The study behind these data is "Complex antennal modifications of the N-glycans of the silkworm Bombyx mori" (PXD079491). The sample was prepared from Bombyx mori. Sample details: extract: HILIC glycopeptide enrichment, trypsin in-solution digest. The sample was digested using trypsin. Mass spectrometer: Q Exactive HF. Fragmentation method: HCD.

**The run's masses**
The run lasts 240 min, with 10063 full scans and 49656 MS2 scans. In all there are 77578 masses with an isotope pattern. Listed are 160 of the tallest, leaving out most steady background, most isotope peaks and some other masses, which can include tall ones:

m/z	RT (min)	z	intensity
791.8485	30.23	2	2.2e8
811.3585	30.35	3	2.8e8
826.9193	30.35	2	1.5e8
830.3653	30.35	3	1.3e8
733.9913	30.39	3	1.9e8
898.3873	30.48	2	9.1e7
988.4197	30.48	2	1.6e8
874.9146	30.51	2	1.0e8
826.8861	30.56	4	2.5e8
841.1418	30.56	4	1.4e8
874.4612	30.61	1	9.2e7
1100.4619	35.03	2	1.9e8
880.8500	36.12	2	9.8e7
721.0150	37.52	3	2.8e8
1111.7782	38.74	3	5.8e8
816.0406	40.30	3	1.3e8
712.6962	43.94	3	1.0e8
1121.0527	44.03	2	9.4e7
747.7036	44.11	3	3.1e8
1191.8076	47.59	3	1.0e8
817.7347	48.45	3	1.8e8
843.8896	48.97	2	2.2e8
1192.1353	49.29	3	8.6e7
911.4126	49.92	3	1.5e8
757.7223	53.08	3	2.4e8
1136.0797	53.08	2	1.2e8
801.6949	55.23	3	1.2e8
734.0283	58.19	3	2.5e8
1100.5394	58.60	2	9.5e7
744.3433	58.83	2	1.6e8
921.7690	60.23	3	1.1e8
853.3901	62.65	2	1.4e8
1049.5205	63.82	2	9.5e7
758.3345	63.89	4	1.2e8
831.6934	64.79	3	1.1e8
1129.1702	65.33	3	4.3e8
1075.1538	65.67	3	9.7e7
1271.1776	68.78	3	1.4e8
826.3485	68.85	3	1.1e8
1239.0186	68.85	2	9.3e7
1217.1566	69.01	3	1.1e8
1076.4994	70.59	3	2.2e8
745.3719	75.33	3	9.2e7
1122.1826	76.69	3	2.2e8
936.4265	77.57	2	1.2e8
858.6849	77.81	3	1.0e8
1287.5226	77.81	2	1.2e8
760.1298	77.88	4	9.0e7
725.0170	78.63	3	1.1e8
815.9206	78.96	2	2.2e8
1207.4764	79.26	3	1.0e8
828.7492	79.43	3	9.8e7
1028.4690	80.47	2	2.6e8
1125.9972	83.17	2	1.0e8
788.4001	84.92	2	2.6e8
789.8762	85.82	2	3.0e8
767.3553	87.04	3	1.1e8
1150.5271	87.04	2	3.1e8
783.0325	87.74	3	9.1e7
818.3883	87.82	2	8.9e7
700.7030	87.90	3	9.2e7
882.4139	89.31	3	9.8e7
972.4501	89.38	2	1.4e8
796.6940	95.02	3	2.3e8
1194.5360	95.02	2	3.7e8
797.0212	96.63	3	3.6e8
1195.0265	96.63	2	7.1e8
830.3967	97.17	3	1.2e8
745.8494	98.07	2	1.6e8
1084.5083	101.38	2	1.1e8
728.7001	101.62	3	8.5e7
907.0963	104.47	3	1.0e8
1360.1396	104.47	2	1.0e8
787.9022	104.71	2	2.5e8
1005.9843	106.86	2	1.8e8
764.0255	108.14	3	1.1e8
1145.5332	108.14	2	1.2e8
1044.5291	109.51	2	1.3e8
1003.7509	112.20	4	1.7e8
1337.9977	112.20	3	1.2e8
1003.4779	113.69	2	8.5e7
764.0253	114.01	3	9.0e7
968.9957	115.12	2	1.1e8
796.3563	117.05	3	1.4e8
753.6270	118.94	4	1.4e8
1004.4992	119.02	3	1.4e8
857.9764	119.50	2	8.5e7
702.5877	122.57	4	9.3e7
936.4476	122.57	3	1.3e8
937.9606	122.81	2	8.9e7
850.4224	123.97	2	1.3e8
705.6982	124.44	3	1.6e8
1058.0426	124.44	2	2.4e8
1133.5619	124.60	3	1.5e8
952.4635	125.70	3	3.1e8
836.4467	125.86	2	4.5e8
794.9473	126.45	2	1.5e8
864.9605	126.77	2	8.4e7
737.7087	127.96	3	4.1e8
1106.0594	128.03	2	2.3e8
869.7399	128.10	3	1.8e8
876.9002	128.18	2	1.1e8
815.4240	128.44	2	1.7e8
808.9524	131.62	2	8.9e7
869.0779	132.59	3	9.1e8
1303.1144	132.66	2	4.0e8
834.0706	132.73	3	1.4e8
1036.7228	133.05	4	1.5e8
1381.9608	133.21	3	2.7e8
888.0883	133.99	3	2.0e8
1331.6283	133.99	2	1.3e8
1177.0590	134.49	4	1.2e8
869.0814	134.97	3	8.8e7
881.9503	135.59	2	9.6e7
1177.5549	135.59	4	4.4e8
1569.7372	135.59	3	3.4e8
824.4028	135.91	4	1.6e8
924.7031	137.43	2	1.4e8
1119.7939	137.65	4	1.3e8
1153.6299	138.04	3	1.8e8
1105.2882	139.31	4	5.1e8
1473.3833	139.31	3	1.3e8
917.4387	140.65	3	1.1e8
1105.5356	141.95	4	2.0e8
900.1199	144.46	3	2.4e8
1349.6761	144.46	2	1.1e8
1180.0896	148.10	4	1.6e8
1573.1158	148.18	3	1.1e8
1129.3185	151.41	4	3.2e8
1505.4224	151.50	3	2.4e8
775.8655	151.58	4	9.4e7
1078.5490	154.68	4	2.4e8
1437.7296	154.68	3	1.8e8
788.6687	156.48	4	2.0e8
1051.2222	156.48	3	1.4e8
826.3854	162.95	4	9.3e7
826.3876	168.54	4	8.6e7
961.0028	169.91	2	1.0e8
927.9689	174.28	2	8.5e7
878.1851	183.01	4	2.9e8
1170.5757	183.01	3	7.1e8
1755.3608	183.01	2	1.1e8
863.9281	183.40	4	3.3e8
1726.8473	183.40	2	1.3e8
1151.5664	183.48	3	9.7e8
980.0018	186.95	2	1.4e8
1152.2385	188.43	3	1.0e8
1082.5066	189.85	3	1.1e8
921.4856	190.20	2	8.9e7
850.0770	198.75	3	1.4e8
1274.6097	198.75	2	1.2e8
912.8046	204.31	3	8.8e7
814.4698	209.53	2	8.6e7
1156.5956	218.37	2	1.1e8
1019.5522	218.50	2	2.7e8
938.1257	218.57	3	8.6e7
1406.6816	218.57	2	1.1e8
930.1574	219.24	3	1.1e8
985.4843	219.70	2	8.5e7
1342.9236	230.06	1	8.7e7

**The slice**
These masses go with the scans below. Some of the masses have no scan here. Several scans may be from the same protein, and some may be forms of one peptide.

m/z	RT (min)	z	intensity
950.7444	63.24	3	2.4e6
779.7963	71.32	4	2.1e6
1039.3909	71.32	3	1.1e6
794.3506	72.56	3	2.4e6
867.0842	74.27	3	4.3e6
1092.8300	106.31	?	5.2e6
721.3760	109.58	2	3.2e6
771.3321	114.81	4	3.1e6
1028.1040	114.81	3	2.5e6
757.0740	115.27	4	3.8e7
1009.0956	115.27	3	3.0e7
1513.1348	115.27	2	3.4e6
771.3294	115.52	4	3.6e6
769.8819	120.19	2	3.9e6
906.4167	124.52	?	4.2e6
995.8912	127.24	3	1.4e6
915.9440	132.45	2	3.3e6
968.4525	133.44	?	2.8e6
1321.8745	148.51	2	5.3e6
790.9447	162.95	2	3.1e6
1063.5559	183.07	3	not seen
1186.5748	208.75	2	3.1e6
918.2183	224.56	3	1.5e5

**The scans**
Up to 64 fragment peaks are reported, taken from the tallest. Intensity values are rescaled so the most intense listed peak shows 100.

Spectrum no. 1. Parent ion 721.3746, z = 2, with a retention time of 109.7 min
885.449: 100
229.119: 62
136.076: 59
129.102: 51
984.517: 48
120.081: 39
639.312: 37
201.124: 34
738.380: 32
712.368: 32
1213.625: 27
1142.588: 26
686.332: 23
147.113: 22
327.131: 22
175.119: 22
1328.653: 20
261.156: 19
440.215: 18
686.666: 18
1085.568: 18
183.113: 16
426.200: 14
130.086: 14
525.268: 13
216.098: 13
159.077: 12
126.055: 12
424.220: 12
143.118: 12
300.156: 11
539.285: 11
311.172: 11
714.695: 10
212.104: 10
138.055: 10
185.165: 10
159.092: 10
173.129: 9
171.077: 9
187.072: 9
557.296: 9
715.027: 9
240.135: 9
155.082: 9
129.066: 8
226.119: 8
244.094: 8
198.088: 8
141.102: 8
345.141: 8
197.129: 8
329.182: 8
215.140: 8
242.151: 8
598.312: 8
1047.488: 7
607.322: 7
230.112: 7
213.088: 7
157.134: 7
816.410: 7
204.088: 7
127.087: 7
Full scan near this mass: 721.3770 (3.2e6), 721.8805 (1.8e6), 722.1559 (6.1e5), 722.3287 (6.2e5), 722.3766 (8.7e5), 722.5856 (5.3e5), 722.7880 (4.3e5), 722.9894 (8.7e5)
Putative peptide: IDAGTVFVNTYNK
Estimated probability: 0.99
Explained peaks: {"885.449": "y7+", "229.119": "b2+", "136.076": "immonium Y", "129.102": "y1-H2O+", "984.517": "y8+", "120.081": "immonium F", "639.312": "y5+", "201.124": "a2+", "738.380": "y6+", "712.368": "prec-H2O++", "1213.625": "y11+", "1142.588": "y10+", "147.113": "y1+", "1328.653": "y12+", "261.156": "y2+", "440.215": "b5-H2O+", "1085.568": "y9+", "130.086": "y1-NH3+", "525.268": "y4+", "216.098": "internal NT", "159.077": "internal GT", "424.220": "y3+", "300.156": "b3+", "539.285": "b6-H2O+", "212.104": "internal AGT-H2O", "187.072": "internal DA", "557.296": "b6+", "129.066": "internal AG", "244.094": "internal DAG", "198.088": "internal NT-H2O", "345.141": "internal DAGT", "329.182": "internal AGTV", "598.312": "y11-H2O++", "607.322": "y11++", "230.112": "internal AGT"}

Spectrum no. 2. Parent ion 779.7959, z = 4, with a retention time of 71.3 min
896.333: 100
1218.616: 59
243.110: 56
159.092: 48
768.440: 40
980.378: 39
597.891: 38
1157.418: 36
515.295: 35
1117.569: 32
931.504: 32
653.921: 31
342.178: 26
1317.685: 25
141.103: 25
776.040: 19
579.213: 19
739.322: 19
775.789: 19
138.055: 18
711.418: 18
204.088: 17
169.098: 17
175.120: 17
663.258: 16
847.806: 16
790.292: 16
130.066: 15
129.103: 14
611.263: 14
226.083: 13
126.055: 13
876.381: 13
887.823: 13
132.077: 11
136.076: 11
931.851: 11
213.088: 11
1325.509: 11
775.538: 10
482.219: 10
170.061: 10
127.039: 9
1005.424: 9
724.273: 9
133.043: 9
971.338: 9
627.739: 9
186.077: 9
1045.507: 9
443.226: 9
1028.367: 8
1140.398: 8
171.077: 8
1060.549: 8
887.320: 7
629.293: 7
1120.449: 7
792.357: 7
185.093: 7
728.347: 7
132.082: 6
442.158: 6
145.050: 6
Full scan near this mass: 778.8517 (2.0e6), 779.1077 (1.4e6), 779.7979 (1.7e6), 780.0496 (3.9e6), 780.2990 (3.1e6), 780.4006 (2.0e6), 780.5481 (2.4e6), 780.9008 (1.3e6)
Putative peptide: WSC[+57.0215]PHC[+57.0215]EAEPAPDNDDDDEHQEFC[+57.0215]R
Estimated probability: 0.99
Explained peaks: {"896.333": "y14++", "159.092": "immonium W", "980.378": "y16++", "597.891": "y14+++", "1157.418": "b9+", "653.921": "y16+++", "141.103": "internal PA-CO", "776.040": "prec-NH3++++ iso2", "579.213": "b9++", "739.322": "y5+", "775.789": "prec-NH3++++ iso1", "169.098": "internal PA", "175.120": "y1+", "663.258": "b11++", "847.806": "y13++", "790.292": "y12++", "611.263": "y4+", "876.381": "y6+", "887.823": "y14-NH3++", "931.851": "y15++", "213.088": "internal PD", "1325.509": "b11+", "775.538": "prec-NH3++++", "482.219": "y3+", "1005.424": "y7+", "724.273": "internal PHC[+57.0215]EAE", "133.043": "immonium C(cam)", "627.739": "b10++", "1028.367": "b8+", "887.320": "y14-H2O++", "1120.449": "y8+", "185.093": "internal PD-CO", "442.158": "internal PDND"}

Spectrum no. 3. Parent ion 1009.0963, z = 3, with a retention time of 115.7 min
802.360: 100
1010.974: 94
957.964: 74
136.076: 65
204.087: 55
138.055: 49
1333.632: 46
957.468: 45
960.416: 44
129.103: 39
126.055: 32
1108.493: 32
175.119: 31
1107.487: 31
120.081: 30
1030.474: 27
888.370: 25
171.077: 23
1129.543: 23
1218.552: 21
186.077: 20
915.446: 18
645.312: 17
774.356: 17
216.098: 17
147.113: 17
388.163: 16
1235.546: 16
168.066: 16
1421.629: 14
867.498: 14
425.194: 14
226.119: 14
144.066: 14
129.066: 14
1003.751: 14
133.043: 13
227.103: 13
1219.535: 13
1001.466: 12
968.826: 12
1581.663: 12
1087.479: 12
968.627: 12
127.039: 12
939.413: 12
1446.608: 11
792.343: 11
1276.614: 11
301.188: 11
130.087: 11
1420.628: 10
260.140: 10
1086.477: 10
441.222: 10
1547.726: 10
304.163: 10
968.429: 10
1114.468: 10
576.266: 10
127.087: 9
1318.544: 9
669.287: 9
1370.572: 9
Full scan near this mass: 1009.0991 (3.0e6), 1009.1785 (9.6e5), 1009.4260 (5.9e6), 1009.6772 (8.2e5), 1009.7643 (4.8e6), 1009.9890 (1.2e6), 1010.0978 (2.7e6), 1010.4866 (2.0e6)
Putative peptide: TWHTEHFFC[+57.0215]AQC[+57.0215]GQQFGEEGFHER
Estimated probability: 0.99
Explained peaks: {"960.416": "y8+", "1108.493": "y9+ iso1", "175.119": "y1+", "1107.487": "y9+", "120.081": "immonium F", "645.312": "y5+", "774.356": "y6+", "1235.546": "y10+", "1421.629": "y12+ iso1", "425.194": "b3+", "133.043": "immonium C(cam)", "1087.479": "b8+ iso1", "939.413": "b7+", "792.343": "b6+", "1420.628": "y12+", "260.140": "a2+", "1086.477": "b8+", "441.222": "y3+", "304.163": "y2+"}

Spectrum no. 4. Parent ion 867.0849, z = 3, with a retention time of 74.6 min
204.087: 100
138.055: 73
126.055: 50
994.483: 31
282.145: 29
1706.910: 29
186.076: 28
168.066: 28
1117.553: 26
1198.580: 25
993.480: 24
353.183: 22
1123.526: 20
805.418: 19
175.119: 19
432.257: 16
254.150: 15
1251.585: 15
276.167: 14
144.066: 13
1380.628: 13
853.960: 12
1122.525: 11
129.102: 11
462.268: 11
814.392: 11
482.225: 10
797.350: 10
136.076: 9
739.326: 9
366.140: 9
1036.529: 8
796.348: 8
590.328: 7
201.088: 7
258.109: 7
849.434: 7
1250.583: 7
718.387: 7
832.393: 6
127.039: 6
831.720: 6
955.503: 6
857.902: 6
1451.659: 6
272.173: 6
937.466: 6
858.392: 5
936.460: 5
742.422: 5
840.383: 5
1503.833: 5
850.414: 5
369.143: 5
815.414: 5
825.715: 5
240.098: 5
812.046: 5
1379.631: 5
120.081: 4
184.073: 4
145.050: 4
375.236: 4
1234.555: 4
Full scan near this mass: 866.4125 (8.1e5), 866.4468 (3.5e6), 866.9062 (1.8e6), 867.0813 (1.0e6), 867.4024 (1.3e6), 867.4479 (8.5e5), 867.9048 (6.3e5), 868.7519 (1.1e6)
Putative peptide: DKM[+15.9949]SQTKTSVEEAVEDDDVATER
Estimated probability: 0.70
Not ruled out: PLNSGANQGPVC[+57.0215]DPTPSTGSSVGAATR isolated at M+1 (0.10)
The fragments do not clearly separate these candidates.
Explained peaks for the first candidate: {"175.119": "y1+", "1251.585": "b11+", "1380.628": "b12+", "1122.525": "b10+", "739.326": "y13++", "1451.659": "b13+", "937.466": "b8+ iso1", "936.460": "b8+", "840.383": "b15++", "1234.555": "b11-NH3+"}

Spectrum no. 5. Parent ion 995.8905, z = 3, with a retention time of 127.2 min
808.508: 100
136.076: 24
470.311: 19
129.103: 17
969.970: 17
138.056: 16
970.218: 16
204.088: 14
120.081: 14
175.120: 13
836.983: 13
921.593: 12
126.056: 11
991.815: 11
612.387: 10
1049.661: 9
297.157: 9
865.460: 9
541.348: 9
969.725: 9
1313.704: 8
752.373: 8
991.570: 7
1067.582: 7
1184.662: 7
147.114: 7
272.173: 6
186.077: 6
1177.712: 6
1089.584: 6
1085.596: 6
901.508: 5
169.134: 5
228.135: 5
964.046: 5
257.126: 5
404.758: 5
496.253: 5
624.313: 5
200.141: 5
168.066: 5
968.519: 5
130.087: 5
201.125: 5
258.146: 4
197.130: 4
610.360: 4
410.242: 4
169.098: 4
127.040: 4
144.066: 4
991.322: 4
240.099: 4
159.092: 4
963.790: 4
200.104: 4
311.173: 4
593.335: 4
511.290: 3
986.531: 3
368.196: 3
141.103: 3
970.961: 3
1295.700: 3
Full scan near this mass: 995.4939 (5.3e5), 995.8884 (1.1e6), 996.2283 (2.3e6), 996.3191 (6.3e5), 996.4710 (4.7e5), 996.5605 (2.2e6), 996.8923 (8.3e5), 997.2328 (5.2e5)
Putative peptide: QVTVTVQETVVEPAQAQQQIPVAAPVVR
Estimated probability: 0.90
Explained peaks: {"808.508": "y8+", "470.311": "y4+", "175.120": "y1+", "836.983": "y16++", "921.593": "y9+", "612.387": "y6+", "1049.661": "y10+", "297.157": "internal PAQ", "541.348": "y5+", "1313.704": "b12+", "991.570": "y19-H2O++", "1067.582": "b10-H2O+", "1184.662": "b11+", "1177.712": "y11+", "1085.596": "b10+", "901.508": "y17++", "169.134": "internal PV-CO", "228.135": "b2+", "257.126": "internal QQ", "404.758": "y8++", "496.253": "internal PAQAQ", "624.313": "internal PAQAQQ", "200.141": "a2+", "968.519": "b9-H2O+", "201.125": "internal VT", "197.130": "internal PV", "610.360": "b6-H2O+", "410.242": "b4-H2O+", "169.098": "internal PA", "200.104": "internal AQ", "311.173": "b3-H2O+", "511.290": "b5-H2O+", "368.196": "internal PAQA", "141.103": "internal PA-CO", "1295.700": "b12-H2O+"}

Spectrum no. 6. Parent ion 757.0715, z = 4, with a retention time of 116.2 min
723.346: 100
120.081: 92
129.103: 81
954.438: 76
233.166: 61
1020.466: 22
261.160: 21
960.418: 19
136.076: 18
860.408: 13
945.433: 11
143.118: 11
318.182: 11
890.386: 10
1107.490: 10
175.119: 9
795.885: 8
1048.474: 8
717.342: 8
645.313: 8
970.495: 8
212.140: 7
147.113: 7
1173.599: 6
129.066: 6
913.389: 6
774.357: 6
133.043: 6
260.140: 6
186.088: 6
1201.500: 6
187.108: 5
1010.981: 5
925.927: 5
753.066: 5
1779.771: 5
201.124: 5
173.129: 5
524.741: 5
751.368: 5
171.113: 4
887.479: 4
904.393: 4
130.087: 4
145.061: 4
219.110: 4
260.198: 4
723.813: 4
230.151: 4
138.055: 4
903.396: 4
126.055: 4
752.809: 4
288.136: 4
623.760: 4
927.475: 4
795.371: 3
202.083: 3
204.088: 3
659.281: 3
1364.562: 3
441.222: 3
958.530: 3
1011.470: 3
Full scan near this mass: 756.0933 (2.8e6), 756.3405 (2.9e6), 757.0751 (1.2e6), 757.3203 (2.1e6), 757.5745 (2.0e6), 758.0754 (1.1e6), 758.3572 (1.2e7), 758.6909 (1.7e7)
The same neutral mass as scan 3, in a different charge state. Shared peaks include that scan's y1+, y3+, y5+, y6+, y8+ and y9+.
Putative peptide: TWHTEHFFC[+57.0215]AQC[+57.0215]GQQFGEEGFHER
Estimated probability: 0.90
Explained peaks: {"120.081": "immonium F", "960.418": "y8+", "890.386": "y15++", "1107.490": "y9+", "175.119": "y1+", "645.313": "y5+", "913.389": "y22+++", "774.357": "y6+", "133.043": "immonium C(cam)", "260.140": "a2+", "753.066": "prec-NH3++++ iso1", "1779.771": "y15+", "904.393": "y7+ iso1", "903.396": "y7+", "752.809": "prec-NH3++++", "288.136": "b2+", "623.760": "b9++", "659.281": "b10++", "441.222": "y3+"}

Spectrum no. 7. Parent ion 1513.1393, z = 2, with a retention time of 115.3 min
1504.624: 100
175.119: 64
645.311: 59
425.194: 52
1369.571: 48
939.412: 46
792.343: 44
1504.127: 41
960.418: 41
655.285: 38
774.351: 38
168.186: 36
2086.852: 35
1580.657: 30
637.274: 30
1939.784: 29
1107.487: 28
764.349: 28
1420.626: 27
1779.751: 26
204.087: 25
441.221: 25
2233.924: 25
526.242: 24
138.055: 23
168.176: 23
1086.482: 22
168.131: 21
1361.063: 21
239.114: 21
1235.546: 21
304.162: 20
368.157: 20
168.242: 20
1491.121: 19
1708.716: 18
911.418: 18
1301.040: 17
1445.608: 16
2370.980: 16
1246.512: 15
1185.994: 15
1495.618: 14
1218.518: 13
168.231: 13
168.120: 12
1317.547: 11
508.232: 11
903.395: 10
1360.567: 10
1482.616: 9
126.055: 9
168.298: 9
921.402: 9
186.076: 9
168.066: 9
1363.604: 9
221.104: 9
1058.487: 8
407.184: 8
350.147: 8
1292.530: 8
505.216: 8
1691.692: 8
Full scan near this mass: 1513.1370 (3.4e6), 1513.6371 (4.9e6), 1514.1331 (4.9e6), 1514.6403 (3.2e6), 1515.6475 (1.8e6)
The same neutral mass as scan 3, at another charge and at about the same time. Shared peaks include scan 3's y2+, y3+, y5+, y6+, y8+, y9+, y10+ and y12+.
Putative peptide: TWHTEHFFC[+57.0215]AQC[+57.0215]GQQFGEEGFHER
Estimated probability: 0.99
Explained peaks: {"1504.624": "prec-NH3++", "175.119": "y1+", "645.311": "y5+", "425.194": "b3+", "1369.571": "y22++", "939.412": "b7+", "792.343": "b6+", "1504.127": "prec-H2O++", "960.418": "y8+", "655.285": "b5+", "774.351": "y6+", "2086.852": "y17+", "1580.657": "y13+", "637.274": "b5-H2O+", "1939.784": "y16+", "1107.487": "y9+", "764.349": "a6+", "1420.626": "y12+", "1779.751": "y15+", "441.221": "y3+", "2233.924": "y18+", "526.242": "b4+", "1086.482": "b8+", "1361.063": "y22-NH3++", "239.114": "internal HT", "1235.546": "y10+", "304.162": "y2+", "368.157": "internal HTE", "1708.716": "y14+", "911.418": "a7+", "1301.040": "y21++", "1445.608": "b11+", "2370.980": "y19+", "1246.512": "b9+", "1185.994": "y19++", "1218.518": "y10-NH3+", "1317.547": "b10+", "508.232": "b4-H2O+", "903.395": "y7+", "1360.567": "y22-H2O++", "921.402": "b7-H2O+", "1363.604": "y11+", "221.104": "internal HT-H2O", "1058.487": "a8+", "407.184": "b3-H2O+", "350.147": "internal HTE-H2O", "1292.530": "y21-NH3++", "505.216": "internal HTEH", "1691.692": "y14-NH3+"}

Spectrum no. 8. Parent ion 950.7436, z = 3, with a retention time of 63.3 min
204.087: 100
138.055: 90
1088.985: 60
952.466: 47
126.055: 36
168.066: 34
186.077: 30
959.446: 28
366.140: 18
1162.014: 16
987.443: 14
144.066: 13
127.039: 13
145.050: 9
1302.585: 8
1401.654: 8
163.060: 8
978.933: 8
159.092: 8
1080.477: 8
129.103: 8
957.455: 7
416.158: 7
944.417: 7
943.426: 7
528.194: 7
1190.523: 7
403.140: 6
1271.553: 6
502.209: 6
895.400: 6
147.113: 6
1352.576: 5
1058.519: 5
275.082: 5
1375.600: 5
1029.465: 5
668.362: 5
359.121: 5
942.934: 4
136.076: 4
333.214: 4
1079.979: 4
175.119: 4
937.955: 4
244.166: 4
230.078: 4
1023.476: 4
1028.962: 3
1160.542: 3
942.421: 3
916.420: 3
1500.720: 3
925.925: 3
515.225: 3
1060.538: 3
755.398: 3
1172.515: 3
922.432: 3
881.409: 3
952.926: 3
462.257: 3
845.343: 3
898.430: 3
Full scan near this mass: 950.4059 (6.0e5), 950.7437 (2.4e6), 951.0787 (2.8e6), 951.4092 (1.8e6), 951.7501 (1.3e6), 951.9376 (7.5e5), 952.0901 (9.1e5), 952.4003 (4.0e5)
Putative peptide: DNWVANNHTNSC[+57.0215]VESVK plus an N-glycan of composition HexNAc2Hex2Fuc1 (+876.322 Da), site not determined
Estimated probability: 0.90
Explained peaks: {"204.087": "oxonium HexNAc", "138.055": "oxonium HexNAc fragment", "1088.985": "Y1++", "168.066": "oxonium HexNAc-2H2O", "186.077": "oxonium HexNAc-H2O", "366.140": "oxonium HexHexNAc", "1162.014": "Y1+Fuc++", "987.443": "Y0++", "144.066": "oxonium HexNAc fragment", "159.092": "immonium W", "129.103": "y1-H2O+", "416.158": "b3+", "528.194": "oxonium Hex2HexNAc", "1190.523": "Y2++", "1271.553": "Y3++", "147.113": "y1+", "1352.576": "Y4++", "333.214": "y3+", "230.078": "b2+", "1023.476": "y9+", "1160.542": "y10+", "515.225": "b4+", "922.432": "y8+", "462.257": "y4+"}

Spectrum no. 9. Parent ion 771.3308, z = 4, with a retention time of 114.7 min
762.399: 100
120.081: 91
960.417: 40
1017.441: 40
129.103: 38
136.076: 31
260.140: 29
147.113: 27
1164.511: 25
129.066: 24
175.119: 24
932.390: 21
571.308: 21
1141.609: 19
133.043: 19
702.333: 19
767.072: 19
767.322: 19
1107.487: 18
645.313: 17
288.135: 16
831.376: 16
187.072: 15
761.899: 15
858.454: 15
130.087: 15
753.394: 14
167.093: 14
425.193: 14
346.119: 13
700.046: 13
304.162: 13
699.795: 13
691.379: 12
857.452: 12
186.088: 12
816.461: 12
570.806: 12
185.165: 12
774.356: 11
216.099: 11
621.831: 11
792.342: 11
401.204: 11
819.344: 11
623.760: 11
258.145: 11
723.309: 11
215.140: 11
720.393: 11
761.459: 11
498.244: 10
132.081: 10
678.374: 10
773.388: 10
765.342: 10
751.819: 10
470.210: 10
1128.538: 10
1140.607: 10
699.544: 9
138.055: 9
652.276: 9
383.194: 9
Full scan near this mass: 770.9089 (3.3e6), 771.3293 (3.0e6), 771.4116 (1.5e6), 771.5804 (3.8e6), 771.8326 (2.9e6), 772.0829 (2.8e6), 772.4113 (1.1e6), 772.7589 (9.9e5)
Compared with scan 3, this peptide measures about 57.03 Da heavier. The peaks in common include that scan's b3+, b6+, y1+ and y2+. Moved by the same mass: that scan's y3+ to 498.244, y5+ to 702.333, y6+ to 831.376, y8+ to 1017.441, y9+ to 1164.511.
Putative peptide: TWHTEHFFC[+57.0215]AQC[+57.0215]GQQFGEEGFH[+57.0215]ER
Estimated probability: 0.90
Explained peaks: {"120.081": "immonium F", "960.417": "y7+", "1017.441": "y8+", "260.140": "a2+", "1164.511": "y9+", "175.119": "y1+", "932.390": "y22+++", "133.043": "immonium C(cam)", "702.333": "y5+", "767.072": "prec-NH3++++", "767.322": "prec-NH3++++ iso1", "645.313": "y4+", "288.135": "b2+", "831.376": "y6+", "425.193": "b3+", "346.119": "internal QC[+57.0215]G", "700.046": "y22++++ iso2", "304.162": "y2+", "699.795": "y22++++ iso1", "792.342": "b6+", "819.344": "y13++", "623.760": "b9++", "723.309": "b11++", "498.244": "y3+", "470.210": "b7++", "699.544": "y22++++"}

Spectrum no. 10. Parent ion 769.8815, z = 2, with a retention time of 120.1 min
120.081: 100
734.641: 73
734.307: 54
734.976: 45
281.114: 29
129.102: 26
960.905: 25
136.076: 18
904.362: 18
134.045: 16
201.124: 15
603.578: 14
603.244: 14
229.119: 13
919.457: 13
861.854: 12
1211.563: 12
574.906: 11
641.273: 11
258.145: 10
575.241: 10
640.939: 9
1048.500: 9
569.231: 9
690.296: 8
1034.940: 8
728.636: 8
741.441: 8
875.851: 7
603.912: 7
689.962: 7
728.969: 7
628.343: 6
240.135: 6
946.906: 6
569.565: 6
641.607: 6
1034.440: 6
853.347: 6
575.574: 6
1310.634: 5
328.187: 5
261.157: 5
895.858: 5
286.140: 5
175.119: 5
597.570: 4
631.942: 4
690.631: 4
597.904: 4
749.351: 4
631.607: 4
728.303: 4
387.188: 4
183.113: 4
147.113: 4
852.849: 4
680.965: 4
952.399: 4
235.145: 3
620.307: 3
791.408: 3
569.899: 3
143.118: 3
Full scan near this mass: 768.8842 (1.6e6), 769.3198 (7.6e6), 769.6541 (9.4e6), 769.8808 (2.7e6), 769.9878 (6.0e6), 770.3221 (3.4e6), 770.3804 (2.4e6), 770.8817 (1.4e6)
Putative peptide: EVVYEGLEMEVNK
Estimated probability: 0.90
Explained peaks: {"129.102": "y1-H2O+", "136.076": "immonium Y", "201.124": "a2+", "229.119": "b2+", "1211.563": "y10+", "1048.500": "y9+", "1310.634": "y11+", "328.187": "b3+", "261.157": "y2+", "749.351": "y6+", "147.113": "y1+", "620.307": "y5+"}

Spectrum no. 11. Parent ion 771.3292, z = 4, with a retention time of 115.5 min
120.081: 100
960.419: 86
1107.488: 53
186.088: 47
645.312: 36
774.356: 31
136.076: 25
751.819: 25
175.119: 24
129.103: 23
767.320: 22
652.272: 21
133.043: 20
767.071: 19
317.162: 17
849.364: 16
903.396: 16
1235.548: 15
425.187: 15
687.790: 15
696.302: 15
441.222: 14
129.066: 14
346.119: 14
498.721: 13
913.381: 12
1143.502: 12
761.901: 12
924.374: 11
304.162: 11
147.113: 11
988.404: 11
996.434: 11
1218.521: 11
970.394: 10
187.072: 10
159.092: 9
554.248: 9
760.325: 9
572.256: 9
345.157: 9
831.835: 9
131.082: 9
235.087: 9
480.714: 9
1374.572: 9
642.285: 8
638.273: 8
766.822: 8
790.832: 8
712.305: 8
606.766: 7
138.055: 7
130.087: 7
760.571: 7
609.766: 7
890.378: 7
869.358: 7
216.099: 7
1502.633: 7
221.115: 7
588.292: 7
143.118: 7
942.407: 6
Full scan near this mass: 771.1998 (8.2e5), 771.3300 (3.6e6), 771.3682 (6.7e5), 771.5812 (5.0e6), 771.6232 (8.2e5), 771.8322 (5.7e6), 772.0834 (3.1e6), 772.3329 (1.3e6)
Compared with scan 3, this peptide measures about 57.02 Da heavier. The peaks in common include scan 3's y1+, y2+, y3+, y5+, y6+, y8+, y9+ and y10+. Shifted by that mass: scan 3's b6+ to 849.364, b7+ to 996.434, b8+ to 1143.502.
Putative peptide: [+57.0215]-TWHTEHFFC[+57.0215]AQC[+57.0215]GQQFGEEGFHER
Estimated probability: 0.70
Explained peaks: {"120.081": "immonium F", "960.419": "y8+", "1107.488": "y9+", "186.088": "internal GQ", "645.312": "y5+", "774.356": "y6+", "751.819": "b11++", "175.119": "y1+", "767.320": "prec-NH3++++ iso1", "652.272": "b9++", "133.043": "immonium C(cam)", "767.071": "prec-NH3++++", "317.162": "a2+", "849.364": "b6+", "903.396": "y7+", "1235.548": "y10+", "425.187": "b6++", "687.790": "b10++", "441.222": "y3+", "346.119": "internal QC[+57.0215]G", "498.721": "b7++", "913.381": "y22+++", "1143.502": "b8+", "924.374": "b14++", "304.162": "y2+", "988.404": "b15++", "996.434": "b7+", "1218.521": "y10-NH3+", "970.394": "y16++", "187.072": "internal GE", "159.092": "immonium W", "554.248": "y9++", "572.256": "b8++", "345.157": "b2+", "831.835": "b12++", "131.082": "a1+", "480.714": "y8++", "1374.572": "b10+", "766.822": "prec-H2O++++", "790.832": "y13++", "712.305": "b5+", "609.766": "y10-NH3++", "890.378": "y15++", "1502.633": "b11+", "221.115": "y3++", "588.292": "y4+", "942.407": "y8-H2O+"}

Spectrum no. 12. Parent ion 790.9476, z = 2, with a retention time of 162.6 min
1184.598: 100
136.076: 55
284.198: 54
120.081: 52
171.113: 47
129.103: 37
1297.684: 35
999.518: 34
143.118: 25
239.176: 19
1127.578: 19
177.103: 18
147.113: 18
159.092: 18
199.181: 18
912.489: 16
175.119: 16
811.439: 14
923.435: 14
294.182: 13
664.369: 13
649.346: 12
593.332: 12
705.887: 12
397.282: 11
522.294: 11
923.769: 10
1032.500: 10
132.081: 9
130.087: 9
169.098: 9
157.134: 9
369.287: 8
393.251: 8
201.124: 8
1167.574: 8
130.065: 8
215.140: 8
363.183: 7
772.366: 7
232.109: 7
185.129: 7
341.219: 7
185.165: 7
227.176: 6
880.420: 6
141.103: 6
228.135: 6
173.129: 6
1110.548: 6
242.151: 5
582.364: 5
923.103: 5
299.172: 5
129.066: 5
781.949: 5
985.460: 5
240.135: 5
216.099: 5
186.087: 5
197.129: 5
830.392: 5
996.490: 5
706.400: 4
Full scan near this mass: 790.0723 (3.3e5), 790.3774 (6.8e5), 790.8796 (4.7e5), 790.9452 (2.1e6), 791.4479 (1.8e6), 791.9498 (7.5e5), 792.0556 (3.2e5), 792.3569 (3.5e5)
Putative peptide: VAIIGQSTFAAEVFK
Estimated probability: 0.99
Explained peaks: {"1184.598": "y11+", "284.198": "b3+", "120.081": "immonium F", "171.113": "b2+", "129.103": "y1-H2O+", "1297.684": "y12+", "999.518": "y9+", "143.118": "a2+", "1127.578": "y10+", "147.113": "y1+", "199.181": "internal II-CO", "912.489": "y8+", "811.439": "y7+", "294.182": "y2+", "664.369": "y6+", "649.346": "y12++", "593.332": "y5+", "705.887": "y13++", "397.282": "b4+", "522.294": "y4+", "130.087": "y1-NH3+", "157.134": "internal AI-CO", "369.287": "a4+", "393.251": "y3+", "1167.574": "y11-NH3+", "185.129": "internal AI", "227.176": "internal II", "1110.548": "y10-NH3+", "582.364": "b6+", "299.172": "internal IGQ", "216.099": "internal QS", "186.087": "internal GQ"}

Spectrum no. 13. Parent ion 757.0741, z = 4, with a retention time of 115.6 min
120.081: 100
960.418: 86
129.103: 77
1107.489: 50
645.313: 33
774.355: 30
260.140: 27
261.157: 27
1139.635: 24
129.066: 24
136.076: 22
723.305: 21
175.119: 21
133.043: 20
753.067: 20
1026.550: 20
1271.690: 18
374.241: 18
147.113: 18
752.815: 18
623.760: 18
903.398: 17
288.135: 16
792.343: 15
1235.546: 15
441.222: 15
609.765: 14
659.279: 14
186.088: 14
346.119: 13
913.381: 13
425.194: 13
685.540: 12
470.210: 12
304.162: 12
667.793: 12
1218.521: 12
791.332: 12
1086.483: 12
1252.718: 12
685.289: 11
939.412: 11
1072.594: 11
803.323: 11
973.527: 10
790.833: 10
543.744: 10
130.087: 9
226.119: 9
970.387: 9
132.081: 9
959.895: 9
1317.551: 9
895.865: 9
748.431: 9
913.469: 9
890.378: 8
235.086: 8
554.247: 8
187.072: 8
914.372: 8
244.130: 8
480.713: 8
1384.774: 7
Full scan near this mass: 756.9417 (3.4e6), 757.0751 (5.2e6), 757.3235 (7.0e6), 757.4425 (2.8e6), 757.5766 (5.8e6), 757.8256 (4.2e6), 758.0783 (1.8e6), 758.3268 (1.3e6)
The same neutral mass as scan 3, in a different charge state and at about the same time. Shared peaks include that scan's y1+, y2+, y3+, y5+, y6+, y8+, y9+ and y10+.
Putative peptide: TWHTEHFFC[+57.0215]AQC[+57.0215]GQQFGEEGFHER
Estimated probability: 0.99
Explained peaks: {"120.081": "immonium F", "960.418": "y8+", "1107.489": "y9+", "645.313": "y5+", "774.355": "y6+", "260.140": "a2+", "723.305": "b11++", "175.119": "y1+", "133.043": "immonium C(cam)", "753.067": "prec-NH3++++ iso1", "752.815": "prec-NH3++++", "623.760": "b9++", "903.398": "y7+", "288.135": "b2+", "792.343": "b6+", "1235.546": "y10+", "441.222": "y3+", "609.765": "y10-NH3++", "659.279": "b10++", "186.088": "internal GQ", "346.119": "internal QC[+57.0215]G", "913.381": "y22+++", "425.194": "b3+", "685.540": "y22++++ iso1", "470.210": "b7++", "304.162": "y2+", "1218.521": "y10-NH3+", "791.332": "y13++ iso1", "1086.483": "b8+", "685.289": "y22++++", "939.412": "b7+", "803.323": "b12++", "790.833": "y13++", "543.744": "b8++", "959.895": "b15++", "1317.551": "b10+", "895.865": "b14++", "890.378": "y15++", "554.247": "y9++", "187.072": "internal GE", "480.713": "y8++"}
Likely co-fragmented peptide: KLAQVEEDLILNK (2+), giving y1+ 147.113, y2+ 261.157, y3+ 374.241, b8+ 913.469, y8+ 973.527, b9+ 1026.550, y9+ 1072.594, b10+ 1139.635, b11+ 1252.718, y11+ 1271.690, y12+ 1384.774

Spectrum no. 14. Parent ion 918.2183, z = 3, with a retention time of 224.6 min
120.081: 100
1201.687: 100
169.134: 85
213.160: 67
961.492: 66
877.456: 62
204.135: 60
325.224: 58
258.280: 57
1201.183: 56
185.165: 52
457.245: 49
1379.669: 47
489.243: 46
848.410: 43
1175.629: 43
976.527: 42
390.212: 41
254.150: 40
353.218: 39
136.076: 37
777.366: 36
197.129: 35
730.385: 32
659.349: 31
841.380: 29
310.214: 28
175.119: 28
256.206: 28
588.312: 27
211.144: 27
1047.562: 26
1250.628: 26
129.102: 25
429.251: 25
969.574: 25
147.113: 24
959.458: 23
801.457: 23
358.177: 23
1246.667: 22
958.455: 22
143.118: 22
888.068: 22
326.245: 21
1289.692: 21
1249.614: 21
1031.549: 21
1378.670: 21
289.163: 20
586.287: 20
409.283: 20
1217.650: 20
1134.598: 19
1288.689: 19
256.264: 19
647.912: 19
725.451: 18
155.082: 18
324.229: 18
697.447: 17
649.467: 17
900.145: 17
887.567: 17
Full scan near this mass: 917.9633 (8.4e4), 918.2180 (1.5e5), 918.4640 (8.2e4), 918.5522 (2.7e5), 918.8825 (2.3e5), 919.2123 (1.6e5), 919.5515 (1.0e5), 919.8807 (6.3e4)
Putative peptide: IVLPIIFGVGSVVVLATIIANC[+57.0215]LWGK
Estimated probability: 0.90
Explained peaks: {"120.081": "immonium F", "213.160": "b2+", "961.492": "y8+", "204.135": "y2+", "185.165": "a2+", "848.410": "y7+", "1175.629": "y10+", "390.212": "y3+", "777.366": "y6+", "310.214": "internal VLP", "588.312": "y10++", "129.102": "y1-H2O+", "147.113": "y1+", "1246.667": "y11+", "326.245": "b3+", "324.229": "internal LPI", "649.467": "b6+"}

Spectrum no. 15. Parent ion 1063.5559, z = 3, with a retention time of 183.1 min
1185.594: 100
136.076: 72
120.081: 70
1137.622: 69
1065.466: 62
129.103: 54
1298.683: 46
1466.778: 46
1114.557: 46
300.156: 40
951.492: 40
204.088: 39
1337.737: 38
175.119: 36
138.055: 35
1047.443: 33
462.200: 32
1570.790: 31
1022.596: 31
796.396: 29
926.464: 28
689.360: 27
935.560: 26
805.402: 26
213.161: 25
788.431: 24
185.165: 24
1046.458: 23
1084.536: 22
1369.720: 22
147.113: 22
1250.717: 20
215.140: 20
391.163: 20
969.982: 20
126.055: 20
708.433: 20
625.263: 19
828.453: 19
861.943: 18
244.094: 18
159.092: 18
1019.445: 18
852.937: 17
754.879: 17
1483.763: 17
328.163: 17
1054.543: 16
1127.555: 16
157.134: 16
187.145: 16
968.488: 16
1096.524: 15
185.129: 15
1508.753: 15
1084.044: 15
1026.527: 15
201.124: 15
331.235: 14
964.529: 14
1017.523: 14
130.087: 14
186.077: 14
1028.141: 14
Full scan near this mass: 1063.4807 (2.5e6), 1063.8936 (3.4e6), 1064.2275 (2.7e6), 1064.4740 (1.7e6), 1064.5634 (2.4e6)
Putative peptide: LADLMEQHKEELATIESIDSGAVYTLALK
Estimated probability: 0.90
Explained peaks: {"136.076": "immonium Y", "1137.622": "y11+", "129.103": "y1-H2O+", "1466.778": "y14+", "300.156": "b3+", "1337.737": "y13+", "1022.596": "y10+", "796.396": "b14-H2O++", "926.464": "b16++", "935.560": "y9+", "805.402": "b14++", "1084.536": "b19++ iso1", "147.113": "y1+", "1250.717": "y12+", "969.982": "b17++", "708.433": "y6+", "861.943": "b15++", "852.937": "b15-H2O++", "754.879": "b13++", "1127.555": "b20++", "157.134": "a2+", "185.129": "b2+", "1508.753": "b13+", "1084.044": "b19++", "1026.527": "b18++", "331.235": "y3+", "1017.523": "b18-H2O++", "130.087": "y1-NH3+"}

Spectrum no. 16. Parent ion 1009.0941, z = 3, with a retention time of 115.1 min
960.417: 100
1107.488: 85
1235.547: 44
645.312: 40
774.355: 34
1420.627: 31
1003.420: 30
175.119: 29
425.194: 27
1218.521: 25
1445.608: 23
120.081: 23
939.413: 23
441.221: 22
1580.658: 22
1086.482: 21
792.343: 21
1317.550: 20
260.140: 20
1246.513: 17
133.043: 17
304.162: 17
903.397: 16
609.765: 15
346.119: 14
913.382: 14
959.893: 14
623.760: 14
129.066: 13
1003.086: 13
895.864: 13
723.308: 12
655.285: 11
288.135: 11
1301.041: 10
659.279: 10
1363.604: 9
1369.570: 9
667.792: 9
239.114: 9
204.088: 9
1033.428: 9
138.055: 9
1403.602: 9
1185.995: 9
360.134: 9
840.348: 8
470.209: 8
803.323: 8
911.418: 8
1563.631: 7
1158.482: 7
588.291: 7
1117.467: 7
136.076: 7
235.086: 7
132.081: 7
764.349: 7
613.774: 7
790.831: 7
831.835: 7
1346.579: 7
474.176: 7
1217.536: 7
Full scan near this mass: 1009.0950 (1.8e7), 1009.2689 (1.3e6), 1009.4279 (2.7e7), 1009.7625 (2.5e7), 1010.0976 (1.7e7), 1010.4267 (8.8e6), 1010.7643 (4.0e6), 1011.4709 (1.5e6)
Same neutral mass as scan 7, at another charge and at about the same time. The peaks in common include scan 7's y9+, y10+, y11+, y12+, y13+, y19++, y21++ and y22++.
Putative peptide: TWHTEHFFC[+57.0215]AQC[+57.0215]GQQFGEEGFHER
Estimated probability: 0.99
Explained peaks: {"960.417": "y8+", "1107.488": "y9+", "1235.547": "y10+", "645.312": "y5+", "774.355": "y6+", "1420.627": "y12+", "1003.420": "prec-NH3+++", "175.119": "y1+", "425.194": "b3+", "1218.521": "y10-NH3+", "1445.608": "b11+", "120.081": "immonium F", "939.413": "b7+", "441.221": "y3+", "1580.658": "y13+", "1086.482": "b8+", "792.343": "b6+", "1317.550": "b10+", "260.140": "a2+", "1246.513": "b9+", "133.043": "immonium C(cam)", "304.162": "y2+", "903.397": "y7+", "609.765": "y10-NH3++", "346.119": "internal QC[+57.0215]G", "913.382": "y22+++", "959.893": "b15++", "623.760": "b9++", "1003.086": "prec-H2O+++", "895.864": "b14++", "723.308": "b11++", "655.285": "b5+", "288.135": "b2+", "1301.041": "y21++", "659.279": "b10++", "1363.604": "y11+", "1369.570": "y22++", "239.114": "internal HT", "1033.428": "b16++", "1403.602": "y12-NH3+", "1185.995": "y19++", "360.134": "internal C[+57.0215]AQ", "470.209": "b7++", "803.323": "b12++", "911.418": "a7+", "1563.631": "y13-NH3+", "588.291": "y4+", "1117.467": "y18++", "764.349": "a6+", "790.831": "y13++", "831.835": "b13++", "1346.579": "y11-NH3+", "474.176": "internal QC[+57.0215]GQ", "1217.536": "y10-H2O+"}

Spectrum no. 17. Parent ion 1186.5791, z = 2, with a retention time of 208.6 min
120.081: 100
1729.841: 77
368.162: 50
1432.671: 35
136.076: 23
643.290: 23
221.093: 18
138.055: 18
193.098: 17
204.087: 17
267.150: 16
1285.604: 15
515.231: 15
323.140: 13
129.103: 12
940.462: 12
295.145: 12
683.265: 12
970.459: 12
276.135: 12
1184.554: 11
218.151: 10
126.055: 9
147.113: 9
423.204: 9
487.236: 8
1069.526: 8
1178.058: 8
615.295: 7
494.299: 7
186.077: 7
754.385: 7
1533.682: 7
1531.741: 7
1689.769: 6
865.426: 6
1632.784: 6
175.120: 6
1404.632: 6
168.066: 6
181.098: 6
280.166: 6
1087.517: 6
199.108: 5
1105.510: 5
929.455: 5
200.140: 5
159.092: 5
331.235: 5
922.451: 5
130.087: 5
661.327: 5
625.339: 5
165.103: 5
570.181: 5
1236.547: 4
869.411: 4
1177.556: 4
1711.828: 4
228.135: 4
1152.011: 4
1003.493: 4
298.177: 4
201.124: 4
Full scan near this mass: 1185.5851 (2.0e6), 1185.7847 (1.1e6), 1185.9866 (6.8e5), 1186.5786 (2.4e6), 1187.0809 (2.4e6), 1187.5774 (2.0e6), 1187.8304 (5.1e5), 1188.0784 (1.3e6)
Putative peptide: GYFFQPTVFTDVTDEMYIAK
Estimated probability: 0.99
Explained peaks: {"120.081": "immonium F", "1729.841": "y15+", "368.162": "b3+", "1432.671": "y12+", "136.076": "immonium Y", "643.290": "b5+", "221.093": "b2+", "193.098": "a2+", "267.150": "internal FF-CO", "1285.604": "y11+", "515.231": "b4+", "129.103": "y1-H2O+", "940.462": "b8+", "295.145": "internal FF", "970.459": "y8+", "276.135": "internal FQ", "1184.554": "y10+", "218.151": "y2+", "147.113": "y1+", "423.204": "internal FFQ", "487.236": "a4+", "1069.526": "y9+", "1178.058": "prec-NH3++", "615.295": "a5+", "494.299": "y4+", "754.385": "y6+", "1531.741": "y13+", "865.426": "y15++", "1632.784": "y14+", "181.098": "internal PT-H2O", "280.166": "internal PTV-H2O", "199.108": "internal PT", "929.455": "y16++", "200.140": "y2-H2O+", "331.235": "y3+", "922.451": "b8-H2O+", "130.087": "y1-NH3+", "625.339": "y5+", "869.411": "y7+", "1177.556": "prec-H2O++", "1711.828": "y15-H2O+", "298.177": "internal PTV", "201.124": "y2-NH3+"}

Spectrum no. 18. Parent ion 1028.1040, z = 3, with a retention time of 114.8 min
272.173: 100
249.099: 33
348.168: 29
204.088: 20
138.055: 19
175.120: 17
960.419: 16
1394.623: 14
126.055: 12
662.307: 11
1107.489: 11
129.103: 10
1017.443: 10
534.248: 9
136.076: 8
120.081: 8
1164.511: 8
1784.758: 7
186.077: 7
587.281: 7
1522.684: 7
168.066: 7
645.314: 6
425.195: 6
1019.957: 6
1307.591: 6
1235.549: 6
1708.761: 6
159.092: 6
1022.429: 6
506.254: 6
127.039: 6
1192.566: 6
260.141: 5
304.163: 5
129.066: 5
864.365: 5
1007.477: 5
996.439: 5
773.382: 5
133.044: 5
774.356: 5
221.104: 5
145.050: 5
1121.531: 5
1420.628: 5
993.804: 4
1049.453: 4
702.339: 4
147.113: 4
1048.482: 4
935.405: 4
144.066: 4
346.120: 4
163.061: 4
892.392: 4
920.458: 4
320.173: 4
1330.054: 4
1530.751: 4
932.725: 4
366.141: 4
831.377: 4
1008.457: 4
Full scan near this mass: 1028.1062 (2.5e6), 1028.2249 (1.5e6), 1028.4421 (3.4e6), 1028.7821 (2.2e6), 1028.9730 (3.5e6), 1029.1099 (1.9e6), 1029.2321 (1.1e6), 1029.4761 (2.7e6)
Putative peptide: TWHTEH[+57.0215]FFC[+57.0215]AQC[+57.0215]GQQFGEEGFHER
Estimated probability: 0.30
Explained peaks: {"175.120": "y1+", "960.419": "y8+", "1107.489": "y9+", "120.081": "immonium F", "645.314": "y5+", "425.195": "b3+", "1235.549": "y10+", "159.092": "immonium W", "1022.429": "prec-NH3+++", "260.141": "a2+", "304.163": "y2+", "996.439": "b7+", "133.044": "immonium C(cam)", "774.356": "y6+", "1420.628": "y12+"}

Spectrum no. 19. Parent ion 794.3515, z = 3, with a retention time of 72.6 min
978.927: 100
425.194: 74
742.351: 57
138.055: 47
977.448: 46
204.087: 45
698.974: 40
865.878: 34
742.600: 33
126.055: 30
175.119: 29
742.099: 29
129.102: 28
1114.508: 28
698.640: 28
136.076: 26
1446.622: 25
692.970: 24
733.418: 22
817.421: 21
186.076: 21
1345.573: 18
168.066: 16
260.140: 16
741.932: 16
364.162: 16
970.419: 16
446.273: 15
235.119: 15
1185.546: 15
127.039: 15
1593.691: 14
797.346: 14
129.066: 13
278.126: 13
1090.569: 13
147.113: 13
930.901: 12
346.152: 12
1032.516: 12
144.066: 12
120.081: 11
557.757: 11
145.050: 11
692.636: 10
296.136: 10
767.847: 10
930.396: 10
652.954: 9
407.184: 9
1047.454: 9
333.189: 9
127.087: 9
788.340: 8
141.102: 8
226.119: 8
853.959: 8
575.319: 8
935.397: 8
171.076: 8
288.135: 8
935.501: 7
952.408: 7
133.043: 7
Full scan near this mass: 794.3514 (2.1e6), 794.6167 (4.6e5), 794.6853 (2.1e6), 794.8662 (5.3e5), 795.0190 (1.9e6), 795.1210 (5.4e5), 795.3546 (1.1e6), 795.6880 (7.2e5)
Putative peptide: TWHPEHFTC[+57.0215]AHC[+57.0215]NQELGTR
Estimated probability: 0.99
Explained peaks: {"978.927": "y16++", "425.194": "b3+", "977.448": "y8+", "698.974": "y17+++ iso1", "865.878": "y14++", "175.119": "y1+", "1114.508": "y9+", "698.640": "y17+++", "1446.622": "y12+", "817.421": "y7+", "1345.573": "y11+", "260.140": "a2+", "364.162": "internal HPE", "970.419": "y16-NH3++", "446.273": "y4+", "235.119": "internal HP", "1185.546": "y10+", "1593.691": "y13+", "797.346": "y13++", "930.901": "y15++ iso1", "346.152": "internal HPE-H2O", "120.081": "immonium F", "557.757": "y9++", "930.396": "y15++", "652.954": "y16+++", "407.184": "b3-H2O+", "1047.454": "y17++", "333.189": "y3+", "575.319": "y5+", "288.135": "b2+", "133.043": "immonium C(cam)"}

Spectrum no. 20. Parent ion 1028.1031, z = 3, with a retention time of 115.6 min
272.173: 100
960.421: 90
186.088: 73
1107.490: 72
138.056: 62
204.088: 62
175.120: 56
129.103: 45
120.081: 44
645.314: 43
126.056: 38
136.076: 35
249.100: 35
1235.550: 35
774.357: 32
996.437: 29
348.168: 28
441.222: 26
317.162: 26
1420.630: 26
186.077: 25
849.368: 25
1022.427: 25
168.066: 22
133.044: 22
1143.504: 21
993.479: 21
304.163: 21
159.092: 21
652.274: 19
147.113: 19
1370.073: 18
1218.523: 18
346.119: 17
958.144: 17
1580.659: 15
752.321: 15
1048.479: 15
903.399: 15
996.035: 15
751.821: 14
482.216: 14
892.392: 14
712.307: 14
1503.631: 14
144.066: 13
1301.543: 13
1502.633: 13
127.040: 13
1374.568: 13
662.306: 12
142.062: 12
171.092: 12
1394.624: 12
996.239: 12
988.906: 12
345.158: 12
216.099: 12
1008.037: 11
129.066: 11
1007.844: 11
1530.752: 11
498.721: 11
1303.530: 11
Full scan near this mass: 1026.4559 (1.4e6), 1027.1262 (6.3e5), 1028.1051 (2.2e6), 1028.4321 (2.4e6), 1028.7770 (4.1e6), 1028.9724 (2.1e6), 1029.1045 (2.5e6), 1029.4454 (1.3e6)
Compared with scan 13, the neutral mass is about 57.02 Da heavier. Shared peaks include that scan's y2+, y3+, y5+, y6+, y7+, y8+, y9+ and y10+. Shifted by that mass, divided by the ion's charge: that scan's b2+ to 345.158, b3+ to 482.216, b6+ to 849.368, b7+ to 996.437, b7++ to 498.721.
Putative peptide: [+57.0215]-TWHTEHFFC[+57.0215]AQC[+57.0215]GQQFGEEGFHER
Estimated probability: 0.60
Not ruled out: TWH[+57.0215]TEHFFC[+57.0215]AQC[+57.0215]GQQFGEEGFHER (0.05)
The fragments leave the site open.
Explained peaks for the first candidate: {"960.421": "y8+", "186.088": "internal GQ", "1107.490": "y9+", "175.120": "y1+", "120.081": "immonium F", "645.314": "y5+", "1235.550": "y10+", "774.357": "y6+", "996.437": "b7+", "441.222": "y3+", "317.162": "a2+", "1420.630": "y12+", "849.368": "b6+", "1022.427": "prec-NH3+++", "133.044": "immonium C(cam)", "1143.504": "b8+", "304.163": "y2+", "159.092": "immonium W", "652.274": "b9++", "1218.523": "y10-NH3+", "346.119": "internal QC[+57.0215]G", "1580.659": "y13+", "752.321": "b11++ iso1", "903.399": "y7+", "751.821": "b11++", "482.216": "b3+", "712.307": "b5+", "1503.631": "b11+ iso1", "1502.633": "b11+", "1374.568": "b10+", "345.158": "b2+", "498.721": "b7++", "1303.530": "b9+"}

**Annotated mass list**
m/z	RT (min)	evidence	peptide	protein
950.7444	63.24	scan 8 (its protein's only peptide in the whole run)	DNWVANNHTNSC[+57.0215]VESVK with an N-glycan of composition HexNAc2Hex2Fuc1 (+876.322 Da) (unlocalised)	EB domain-containing protein (A0A8R2M0X2) (rests on one peptide)
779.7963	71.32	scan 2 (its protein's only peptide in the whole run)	WSC[+57.0215]PHC[+57.0215]EAEPAPDNDDDDEHQEFC[+57.0215]R	Chromodomain-helicase-DNA-binding protein Mi-2 homolog (A0A8R2AJJ4) (rests on one peptide)
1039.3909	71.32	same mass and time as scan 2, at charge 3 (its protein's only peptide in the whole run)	WSC[+57.0215]PHC[+57.0215]EAEPAPDNDDDDEHQEFC[+57.0215]R	Chromodomain-helicase-DNA-binding protein Mi-2 homolog (A0A8R2AJJ4) (rests on one peptide)
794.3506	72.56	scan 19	TWHPEHFTC[+57.0215]AHC[+57.0215]NQELGTR	LIM zinc-binding domain-containing protein (A0A8R2DQJ8)
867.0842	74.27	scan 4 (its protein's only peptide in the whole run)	DKM[+15.9949]SQTKTSVEEAVEDDDVATER (uncertain)	ABC transporter domain-containing protein (A0A8R2M4Z7), if the peptide is right (rests on one peptide)
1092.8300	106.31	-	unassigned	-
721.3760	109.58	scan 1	IDAGTVFVNTYNK	10-formyltetrahydrofolate dehydrogenase (A0A8R2M4A7)
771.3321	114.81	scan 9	TWHTEHFFC[+57.0215]AQC[+57.0215]GQQFGEEGFH[+57.0215]ER	LIM zinc-binding domain-containing protein (A0A8R2DQJ8)
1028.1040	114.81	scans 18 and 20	[+57.0215]-TWHTEHFFC[+57.0215]AQC[+57.0215]GQQFGEEGFHER (uncertain)	LIM zinc-binding domain-containing protein (A0A8R2DQJ8), if the peptide is right
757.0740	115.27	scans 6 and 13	TWHTEHFFC[+57.0215]AQC[+57.0215]GQQFGEEGFHER	LIM zinc-binding domain-containing protein (A0A8R2DQJ8)
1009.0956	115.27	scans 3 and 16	TWHTEHFFC[+57.0215]AQC[+57.0215]GQQFGEEGFHER	LIM zinc-binding domain-containing protein (A0A8R2DQJ8)
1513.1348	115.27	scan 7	TWHTEHFFC[+57.0215]AQC[+57.0215]GQQFGEEGFHER	LIM zinc-binding domain-containing protein (A0A8R2DQJ8)
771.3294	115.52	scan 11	[+57.0215]-TWHTEHFFC[+57.0215]AQC[+57.0215]GQQFGEEGFHER (uncertain)	LIM zinc-binding domain-containing protein (A0A8R2DQJ8), if the peptide is right
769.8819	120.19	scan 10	EVVYEGLEMEVNK	10-formyltetrahydrofolate dehydrogenase (A0A8R2M4A7)
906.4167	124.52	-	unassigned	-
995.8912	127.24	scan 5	QVTVTVQETVVEPAQAQQQIPVAAPVVR	LIM zinc-binding domain-containing protein (A0A8R2DQJ8)
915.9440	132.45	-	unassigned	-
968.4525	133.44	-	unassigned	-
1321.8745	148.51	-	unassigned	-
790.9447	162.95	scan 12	VAIIGQSTFAAEVFK	10-formyltetrahydrofolate dehydrogenase (A0A8R2M4A7)
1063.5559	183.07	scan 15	LADLMEQHKEELATIESIDSGAVYTLALK	10-formyltetrahydrofolate dehydrogenase (A0A8R2M4A7)
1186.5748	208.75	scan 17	GYFFQPTVFTDVTDEMYIAK	10-formyltetrahydrofolate dehydrogenase (A0A8R2M4A7)
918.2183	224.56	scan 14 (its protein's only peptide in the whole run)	IVLPIIFGVGSVVVLATIIANC[+57.0215]LWGK	NADH-cytochrome b5 reductase (A0A8R2AN68) (rests on one peptide)

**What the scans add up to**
- Scans 1, 10, 12, 15 and 17: 5 peptides of 10-formyltetrahydrofolate dehydrogenase (A0A8R2M4A7). These scans cover residues 17-31, 427-439, 516-544, 807-826 and 877-889 of its 926 residues.
- Scans 3, 5, 6, 7, 9, 13, 16 and 19: 3 peptides of LIM zinc-binding domain-containing protein (A0A8R2DQJ8). These scans cover residues 272-299, 399-417 and 458-481 of its 614 residues. Scans 11, 18 and 20 may belong here too.